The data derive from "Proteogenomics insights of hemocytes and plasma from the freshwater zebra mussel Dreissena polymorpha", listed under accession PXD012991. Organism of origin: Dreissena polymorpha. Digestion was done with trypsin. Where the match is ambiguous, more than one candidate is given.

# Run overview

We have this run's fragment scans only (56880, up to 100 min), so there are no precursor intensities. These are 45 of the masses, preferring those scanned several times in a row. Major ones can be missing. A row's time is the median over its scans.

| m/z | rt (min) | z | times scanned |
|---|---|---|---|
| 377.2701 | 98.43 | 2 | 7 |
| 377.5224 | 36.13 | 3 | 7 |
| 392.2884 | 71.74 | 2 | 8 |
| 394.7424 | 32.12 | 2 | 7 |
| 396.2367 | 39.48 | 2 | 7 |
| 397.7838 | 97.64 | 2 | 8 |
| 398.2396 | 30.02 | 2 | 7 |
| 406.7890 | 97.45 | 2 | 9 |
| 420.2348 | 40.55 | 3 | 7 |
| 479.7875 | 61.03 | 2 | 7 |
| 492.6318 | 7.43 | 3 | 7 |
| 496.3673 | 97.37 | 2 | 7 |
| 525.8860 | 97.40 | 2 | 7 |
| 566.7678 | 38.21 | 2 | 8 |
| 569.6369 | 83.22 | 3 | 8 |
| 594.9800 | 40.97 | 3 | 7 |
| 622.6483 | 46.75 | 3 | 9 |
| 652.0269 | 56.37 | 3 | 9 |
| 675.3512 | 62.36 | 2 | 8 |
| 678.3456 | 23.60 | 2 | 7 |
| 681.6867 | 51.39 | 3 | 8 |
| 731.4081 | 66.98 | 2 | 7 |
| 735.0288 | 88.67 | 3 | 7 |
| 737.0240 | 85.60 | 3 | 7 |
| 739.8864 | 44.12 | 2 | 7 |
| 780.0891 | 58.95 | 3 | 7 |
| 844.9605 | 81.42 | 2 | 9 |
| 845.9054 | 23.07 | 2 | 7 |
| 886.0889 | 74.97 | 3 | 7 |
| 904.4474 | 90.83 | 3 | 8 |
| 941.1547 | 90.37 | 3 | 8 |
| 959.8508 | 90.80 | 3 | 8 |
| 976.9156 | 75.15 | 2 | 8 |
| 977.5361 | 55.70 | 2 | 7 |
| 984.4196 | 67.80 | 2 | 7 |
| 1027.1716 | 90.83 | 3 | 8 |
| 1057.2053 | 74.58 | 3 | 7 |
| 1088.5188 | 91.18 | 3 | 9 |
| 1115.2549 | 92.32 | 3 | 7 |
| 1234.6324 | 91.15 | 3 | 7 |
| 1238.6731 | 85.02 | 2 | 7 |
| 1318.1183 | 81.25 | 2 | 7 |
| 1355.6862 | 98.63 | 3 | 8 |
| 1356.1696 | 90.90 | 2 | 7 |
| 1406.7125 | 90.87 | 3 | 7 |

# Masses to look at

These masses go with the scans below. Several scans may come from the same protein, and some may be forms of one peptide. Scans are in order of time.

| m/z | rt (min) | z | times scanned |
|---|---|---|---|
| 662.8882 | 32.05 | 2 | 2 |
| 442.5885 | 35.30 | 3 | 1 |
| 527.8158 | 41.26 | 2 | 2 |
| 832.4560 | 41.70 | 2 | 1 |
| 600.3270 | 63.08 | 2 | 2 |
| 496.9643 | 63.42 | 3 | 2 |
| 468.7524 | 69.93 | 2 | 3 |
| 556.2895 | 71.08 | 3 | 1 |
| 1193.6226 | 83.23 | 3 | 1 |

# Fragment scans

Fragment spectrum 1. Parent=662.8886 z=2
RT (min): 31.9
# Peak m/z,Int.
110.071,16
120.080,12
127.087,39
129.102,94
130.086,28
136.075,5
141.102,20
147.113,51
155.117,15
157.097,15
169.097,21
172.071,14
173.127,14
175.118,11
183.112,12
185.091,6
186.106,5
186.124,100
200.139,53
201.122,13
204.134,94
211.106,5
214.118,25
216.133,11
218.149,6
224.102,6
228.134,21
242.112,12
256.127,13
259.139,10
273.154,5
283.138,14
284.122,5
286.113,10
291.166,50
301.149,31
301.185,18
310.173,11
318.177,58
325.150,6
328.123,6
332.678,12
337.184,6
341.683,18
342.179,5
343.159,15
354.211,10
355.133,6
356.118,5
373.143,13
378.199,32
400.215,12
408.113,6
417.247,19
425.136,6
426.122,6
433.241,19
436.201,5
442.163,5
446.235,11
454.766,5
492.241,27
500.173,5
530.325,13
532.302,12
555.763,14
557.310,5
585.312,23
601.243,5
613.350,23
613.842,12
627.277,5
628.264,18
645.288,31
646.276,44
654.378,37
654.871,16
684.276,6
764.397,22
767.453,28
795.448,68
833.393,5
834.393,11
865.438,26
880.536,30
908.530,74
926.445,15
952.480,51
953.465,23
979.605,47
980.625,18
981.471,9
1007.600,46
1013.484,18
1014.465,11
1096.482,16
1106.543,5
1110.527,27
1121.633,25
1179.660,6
Assignment: NRVNTPILVNGK - secure, 98%
Ions assigned:
129.102	y1-H2O
130.086	y1-NH3
147.113	y1
186.124	y2-H2O
204.134	y2
301.149	y3-NH3
318.177	y3
332.678	b6-H2O 2+
341.683	b6 2+
400.215	y4-NH3
417.247	y4
454.766	b8 2+
530.325	y5
585.312	b5
654.378	precursor-NH3 2+
767.453	a7
795.448	b7
880.536	a8
908.530	b8
979.605	a9
1007.600	b9
1121.633	b10

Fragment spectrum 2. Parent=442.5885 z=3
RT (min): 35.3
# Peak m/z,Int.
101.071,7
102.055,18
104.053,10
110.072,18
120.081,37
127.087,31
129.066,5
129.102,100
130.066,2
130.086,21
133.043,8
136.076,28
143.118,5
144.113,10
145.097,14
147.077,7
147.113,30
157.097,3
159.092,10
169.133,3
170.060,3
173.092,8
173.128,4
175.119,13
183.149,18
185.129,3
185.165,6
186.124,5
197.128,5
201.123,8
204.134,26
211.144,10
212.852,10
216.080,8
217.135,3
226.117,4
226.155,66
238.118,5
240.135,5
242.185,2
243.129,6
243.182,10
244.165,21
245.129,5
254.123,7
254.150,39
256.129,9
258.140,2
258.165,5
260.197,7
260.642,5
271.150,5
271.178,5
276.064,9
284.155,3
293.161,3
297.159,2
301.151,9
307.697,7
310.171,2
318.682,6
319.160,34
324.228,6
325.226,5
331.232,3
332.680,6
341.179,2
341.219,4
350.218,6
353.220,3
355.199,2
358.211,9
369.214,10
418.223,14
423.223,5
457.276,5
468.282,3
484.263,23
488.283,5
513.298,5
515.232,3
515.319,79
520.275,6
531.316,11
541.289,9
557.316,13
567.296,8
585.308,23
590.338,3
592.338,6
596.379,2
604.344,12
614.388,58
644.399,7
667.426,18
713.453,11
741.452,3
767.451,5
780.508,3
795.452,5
Compared with scan 1, the neutral mass is about 0.98 Da heavier. Recurring here: that scan's b5, b7, y1 and y2. Shifted by that mass: scan 1's y3 to 319.160, y4 to 418.223, y5 to 531.316.
Assignment: NRVNTPILVN(deam)GK - secure, 99%
Ions assigned:
129.102	y1-H2O
130.086	y1-NH3
147.113	y1
186.124	y2-H2O
204.134	y2
254.123	b2-NH3
271.150	b2
284.155	b5-H2O 2+
293.161	b5 2+
301.151	y3-H2O
319.160	y3
332.680	b6-H2O 2+
418.223	y4
484.263	b4
531.316	y5
557.316	a5
567.296	b5-H2O
585.308	b5
590.338	b11 2+
644.399	y6
741.452	y7
767.451	a7
795.452	b7

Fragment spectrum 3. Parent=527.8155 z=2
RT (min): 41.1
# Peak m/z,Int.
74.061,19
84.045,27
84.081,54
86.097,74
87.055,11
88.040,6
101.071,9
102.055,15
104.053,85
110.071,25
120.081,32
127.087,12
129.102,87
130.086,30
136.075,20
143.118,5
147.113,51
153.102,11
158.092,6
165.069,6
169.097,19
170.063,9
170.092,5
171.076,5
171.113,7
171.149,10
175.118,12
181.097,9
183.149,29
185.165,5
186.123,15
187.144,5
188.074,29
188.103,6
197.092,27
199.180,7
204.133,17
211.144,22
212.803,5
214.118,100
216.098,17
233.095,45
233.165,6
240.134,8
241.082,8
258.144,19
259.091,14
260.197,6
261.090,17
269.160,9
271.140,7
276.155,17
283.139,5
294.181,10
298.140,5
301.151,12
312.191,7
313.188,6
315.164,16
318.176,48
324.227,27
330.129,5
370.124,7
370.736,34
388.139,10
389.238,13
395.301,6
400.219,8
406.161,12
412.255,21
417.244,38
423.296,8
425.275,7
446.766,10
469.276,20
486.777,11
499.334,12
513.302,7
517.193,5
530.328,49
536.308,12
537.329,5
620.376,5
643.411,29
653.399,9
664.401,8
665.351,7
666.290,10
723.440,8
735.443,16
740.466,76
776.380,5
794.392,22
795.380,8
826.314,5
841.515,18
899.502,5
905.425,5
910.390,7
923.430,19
Compared with scan 1, this peptide measures about 270.15 Da lighter. Recurring here: that scan's y1, y2, y3, y4 and y5. Moved by the same mass: scan 1's b5 to 315.164 (b3 here).
Assignment: VNTPILVNGK - secure, 99%
Ions assigned:
74.061	immonium T
84.081	immonium K-NH3
86.097	immonium L/I
87.055	immonium N
129.102	y1-H2O
130.086	y1-NH3
147.113	y1
186.123	a2
197.092	b2-NH3
204.133	y2
214.118	b2
271.140	int(VNG)
294.181	int(TPI-H2O)
298.140	b3-NH3
301.151	y3-NH3
312.191	int(TPI)
315.164	b3
318.176	y3
324.227	int(PIL)
370.736	y7 2+
400.219	y4-NH3
412.255	y8-H2O 2+
417.244	y4
423.296	int(PILV)
425.275	int(TPIL)
469.276	y9-H2O 2+
513.302	y5-NH3
530.328	y5
620.376	b6-H2O
643.411	y6
723.440	y7-NH3
740.466	y7
841.515	y8
Likely co-fragmented peptide: MEEEFIEK, charge 2, m/z 527.74; its peaks: b2 261.090, y2 276.155, y3 389.238, y4 536.308, y5 665.351, y6 794.392, y7 923.430

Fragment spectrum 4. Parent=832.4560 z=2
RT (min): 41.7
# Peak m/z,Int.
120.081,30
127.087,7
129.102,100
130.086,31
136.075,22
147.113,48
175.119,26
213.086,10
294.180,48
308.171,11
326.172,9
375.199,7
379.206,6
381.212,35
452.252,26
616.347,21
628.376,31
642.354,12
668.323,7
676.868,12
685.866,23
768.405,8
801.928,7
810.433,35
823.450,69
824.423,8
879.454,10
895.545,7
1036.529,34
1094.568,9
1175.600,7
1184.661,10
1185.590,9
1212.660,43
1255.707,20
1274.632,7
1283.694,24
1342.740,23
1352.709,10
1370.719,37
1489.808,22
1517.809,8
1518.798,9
Assignment: (ac)-TSIKRPGLTSEASFK - secure, 99%
Ions assigned:
120.081	immonium F
129.102	y1-H2O
130.086	y1-NH3
147.113	y1
213.086	b2-H2O
294.180	y2
326.172	b3-H2O
381.212	y3
452.252	y4
628.376	b5
642.354	b12 2+
668.323	y6
676.868	b13-H2O 2+
685.866	b13 2+
823.450	precursor-H2O 2+
895.545	b8
1036.529	y10
1175.600	y11-NH3
1184.661	a11
1212.660	b11
1255.707	a12
1283.694	b12
1352.709	b13-H2O
1370.719	b13
1489.808	a14
1517.809	b14

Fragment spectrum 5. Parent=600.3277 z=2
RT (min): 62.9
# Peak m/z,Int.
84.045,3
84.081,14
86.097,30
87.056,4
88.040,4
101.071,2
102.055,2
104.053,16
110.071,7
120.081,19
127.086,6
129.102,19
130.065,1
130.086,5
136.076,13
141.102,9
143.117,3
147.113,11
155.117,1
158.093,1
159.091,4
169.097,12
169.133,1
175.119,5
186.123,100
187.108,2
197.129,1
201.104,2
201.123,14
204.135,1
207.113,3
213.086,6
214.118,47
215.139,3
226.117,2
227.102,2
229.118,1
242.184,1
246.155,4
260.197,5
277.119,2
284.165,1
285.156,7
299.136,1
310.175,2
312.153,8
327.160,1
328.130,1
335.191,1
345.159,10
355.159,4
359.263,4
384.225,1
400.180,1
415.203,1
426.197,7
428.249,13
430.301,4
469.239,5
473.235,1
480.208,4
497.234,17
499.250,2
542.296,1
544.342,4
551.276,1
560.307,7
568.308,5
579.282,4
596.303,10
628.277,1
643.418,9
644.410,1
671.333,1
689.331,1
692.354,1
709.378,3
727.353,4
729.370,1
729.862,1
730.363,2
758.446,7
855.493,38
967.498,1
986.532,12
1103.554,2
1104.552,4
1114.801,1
Assignment: NVMPDVNAVLK - secure, 99%
Ions assigned:
84.081	immonium K-NH3
86.097	immonium L/I
87.056	a1
88.040	immonium D
104.053	immonium M
129.102	y1-H2O
130.086	y1-NH3
147.113	y1
186.123	a2
213.086	int(PD)
214.118	b2
242.184	y2-H2O
260.197	y2
285.156	int(VNA)
312.153	int(PDV)
328.130	b3-NH3
345.159	b3
359.263	y3
384.225	int(VNAV)
400.180	int(DVNA)
426.197	int(PDVN)
428.249	y8 2+
430.301	y4
497.234	int(PDVNA)
544.342	y5
596.303	int(PDVNAV)
643.418	y6
758.446	y7
855.493	y8
986.532	y9

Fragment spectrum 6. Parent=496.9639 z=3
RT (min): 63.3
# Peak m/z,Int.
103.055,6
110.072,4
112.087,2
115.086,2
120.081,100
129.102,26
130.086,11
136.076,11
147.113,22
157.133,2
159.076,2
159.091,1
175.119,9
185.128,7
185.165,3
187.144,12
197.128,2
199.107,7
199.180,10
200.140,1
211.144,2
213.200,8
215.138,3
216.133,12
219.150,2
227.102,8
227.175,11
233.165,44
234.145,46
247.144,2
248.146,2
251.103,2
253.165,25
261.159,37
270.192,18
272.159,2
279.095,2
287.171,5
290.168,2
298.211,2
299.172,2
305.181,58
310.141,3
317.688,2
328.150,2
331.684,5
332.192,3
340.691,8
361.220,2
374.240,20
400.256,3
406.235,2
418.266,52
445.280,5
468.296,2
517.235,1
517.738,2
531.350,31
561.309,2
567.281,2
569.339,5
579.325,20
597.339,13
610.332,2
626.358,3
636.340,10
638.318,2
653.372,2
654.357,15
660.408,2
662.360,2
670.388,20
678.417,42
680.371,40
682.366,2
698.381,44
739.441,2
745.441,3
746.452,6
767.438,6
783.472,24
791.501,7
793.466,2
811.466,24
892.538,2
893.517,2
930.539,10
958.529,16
Assignment: LRPETTLFIIASK - secure, 99%
Ions assigned:
112.087	immonium R-NH3
120.081	immonium F
129.102	y1-H2O
130.086	y1-NH3
147.113	y1
157.133	int(IA-CO)
159.076	int(AS)
175.119	b3-H2O 2+
185.128	int(IA)
187.144	int(TL-CO)
197.128	int(TL-H2O)
199.107	int(PE-CO)
199.180	int(II-CO)
215.138	int(TL)
216.133	y2-H2O
227.102	int(PE)
227.175	int(II)
233.165	int(LF-CO)
234.145	y2
253.165	b2-NH3
261.159	int(LF)
270.192	b2
272.159	int(IAS)
287.171	y3-H2O
290.168	b5-H2O 2+
298.211	int(IIA)
299.172	b5 2+
305.181	y3
310.141	int(PET-H2O)
328.150	int(PET)
340.691	b6-H2O 2+
400.256	y4-H2O
406.235	b7 2+
418.266	y4
445.280	int(FIIA)
531.350	y5
569.339	a5
579.325	b5-H2O
597.339	b5
660.408	y6-H2O
670.388	a6
678.417	y6
680.371	b6-H2O
698.381	b6
783.472	a7
791.501	y7
811.466	b7
930.539	a8
958.529	b8

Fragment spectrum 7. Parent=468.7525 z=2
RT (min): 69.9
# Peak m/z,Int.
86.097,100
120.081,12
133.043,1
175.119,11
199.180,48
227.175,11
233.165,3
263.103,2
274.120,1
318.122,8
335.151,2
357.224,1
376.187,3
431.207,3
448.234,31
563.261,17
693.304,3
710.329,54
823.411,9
Assignment: LLFDLC(cam)R - secure, 99%
Ions assigned:
86.097	immonium L/I
120.081	immonium F
133.043	immonium C(cam)
175.119	y1
199.180	a2
227.175	b2
263.103	int(FD)
274.120	int(LC(cam))
318.122	y2-NH3
335.151	y2
376.187	int(LFD)
431.207	y3-NH3
448.234	y3
563.261	y4
693.304	y5-NH3
710.329	y5
823.411	y6

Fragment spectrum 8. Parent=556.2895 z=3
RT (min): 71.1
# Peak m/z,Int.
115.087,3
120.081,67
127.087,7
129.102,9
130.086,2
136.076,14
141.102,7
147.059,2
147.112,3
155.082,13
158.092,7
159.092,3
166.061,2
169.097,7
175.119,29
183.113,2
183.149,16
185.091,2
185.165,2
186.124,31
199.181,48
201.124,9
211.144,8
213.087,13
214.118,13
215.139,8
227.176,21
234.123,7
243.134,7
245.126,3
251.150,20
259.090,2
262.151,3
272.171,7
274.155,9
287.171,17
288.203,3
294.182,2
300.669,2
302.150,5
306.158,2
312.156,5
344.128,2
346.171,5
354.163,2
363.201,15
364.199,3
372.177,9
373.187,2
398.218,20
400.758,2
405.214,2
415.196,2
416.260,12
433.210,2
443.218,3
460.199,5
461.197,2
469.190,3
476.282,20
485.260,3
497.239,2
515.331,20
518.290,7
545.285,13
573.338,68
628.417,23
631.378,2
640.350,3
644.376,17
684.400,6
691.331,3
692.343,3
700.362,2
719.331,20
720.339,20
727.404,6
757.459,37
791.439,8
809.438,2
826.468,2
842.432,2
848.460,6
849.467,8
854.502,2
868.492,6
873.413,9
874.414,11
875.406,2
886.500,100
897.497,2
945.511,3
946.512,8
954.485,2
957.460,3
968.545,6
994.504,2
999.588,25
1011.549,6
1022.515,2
Assignment: NVMPDVNAVLK(carb)HMR - uncertain, 40%; alternatively another sequence or form - uncertain, 60%
Ions assigned:
158.092	y1-NH3
175.119	y1
186.124	a2
214.118	b2
306.158	y2
364.199	y5 2+
443.218	y3
727.404	y5
809.438	y6-NH3
826.468	y6
897.497	y7
1011.549	y8

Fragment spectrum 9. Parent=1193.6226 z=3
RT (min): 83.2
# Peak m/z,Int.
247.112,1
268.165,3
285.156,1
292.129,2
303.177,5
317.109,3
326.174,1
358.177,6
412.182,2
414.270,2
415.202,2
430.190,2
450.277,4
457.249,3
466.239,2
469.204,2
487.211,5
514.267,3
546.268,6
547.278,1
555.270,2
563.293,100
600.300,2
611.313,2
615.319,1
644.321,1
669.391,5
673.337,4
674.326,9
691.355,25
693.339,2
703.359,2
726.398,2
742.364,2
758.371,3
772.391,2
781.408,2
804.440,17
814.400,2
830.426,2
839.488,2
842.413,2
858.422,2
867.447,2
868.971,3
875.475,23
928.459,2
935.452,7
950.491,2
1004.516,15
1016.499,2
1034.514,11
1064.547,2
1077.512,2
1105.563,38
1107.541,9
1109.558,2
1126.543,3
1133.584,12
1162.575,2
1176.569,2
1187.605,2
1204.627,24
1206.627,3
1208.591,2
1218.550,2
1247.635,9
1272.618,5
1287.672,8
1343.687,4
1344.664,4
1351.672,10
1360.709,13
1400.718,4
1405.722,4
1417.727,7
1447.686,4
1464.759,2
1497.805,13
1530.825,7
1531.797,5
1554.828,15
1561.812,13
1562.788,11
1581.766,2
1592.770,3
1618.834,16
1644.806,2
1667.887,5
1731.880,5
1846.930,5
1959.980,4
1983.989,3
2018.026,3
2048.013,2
Assignment: GFSGETIKDVVNIGIGGSDLGPLM(ox)VTEALQPYQR selected as M+1 - probable, 90%
Ions assigned:
247.112	int(M(ox)V)
268.165	int(LGP)
285.156	int(NIG)
292.129	b3
303.177	y2
317.109	int(GGSD)
358.177	int(PLM(ox))
415.202	int(GPLM(ox))
457.249	int(PLM(ox)V)
466.239	y3
546.268	y4-NH3
563.293	y4
615.319	b12-H2O 2+
674.326	b7-H2O
691.355	y5
772.391	y13-H2O 2+
781.408	y13 2+
804.440	y6
875.475	y7
935.452	b9
1004.516	y8
1016.499	b10-H2O
1034.514	b10
1105.563	y9
1109.558	y21 2+
1133.584	b11
1187.605	b24 2+
1204.627	y10
1247.635	b12
1287.672	b26 2+
1343.687	b13-NH3
1351.672	y11
1360.709	b13
1400.718	b14-NH3
1417.727	b14
1464.759	y12
1497.805	y13-CH4SO
1530.825	b15
1554.828	y14-CH4SO
1561.812	y13
1618.834	y14
1731.880	b18
1846.930	b19
1959.980	b20
2048.013	y19

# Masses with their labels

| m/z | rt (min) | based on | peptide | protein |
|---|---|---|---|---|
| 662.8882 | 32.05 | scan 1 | NRVNTPILVNGK | Glucose-6-phosphate isomerase (A0A9D4E2K9) |
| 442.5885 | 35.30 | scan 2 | NRVNTPILVN(deam)GK | Glucose-6-phosphate isomerase (A0A9D4E2K9) |
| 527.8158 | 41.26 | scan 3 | VNTPILVNGK | Glucose-6-phosphate isomerase (A0A9D4E2K9) |
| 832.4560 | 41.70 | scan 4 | (ac)-TSIKRPGLTSEASFK | Glucose-6-phosphate isomerase (A0A9D4E2K9) |
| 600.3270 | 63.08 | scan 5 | NVMPDVNAVLK | Glucose-6-phosphate isomerase (A0A9D4E2K9) |
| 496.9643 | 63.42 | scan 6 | LRPETTLFIIASK | Glucose-6-phosphate isomerase (A0A9D4E2K9) |
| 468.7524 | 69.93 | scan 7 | LLFDLC(cam)R | Glucose-6-phosphate isomerase (A0A9D4E2K9) |
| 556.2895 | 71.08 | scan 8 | NVMPDVNAVLK(carb)HMR (only a guess) | Glucose-6-phosphate isomerase (A0A9D4E2K9), if the peptide is right |
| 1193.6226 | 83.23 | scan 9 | GFSGETIKDVVNIGIGGSDLGPLM(ox)VTEALQPYQR selected as M+1 | Glucose-6-phosphate isomerase (A0A9D4E2K9) |

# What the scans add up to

- Scans 1, 2, 3, 4, 5, 6, 7 and 9: 7 peptides of Glucose-6-phosphate isomerase (DPMN_173383, A0A9D4E2K9). These scans cover residues 2-16, 72-78, 110-132, 148-181 and 203-215 of its 559 residues. Scan 8 may belong here too.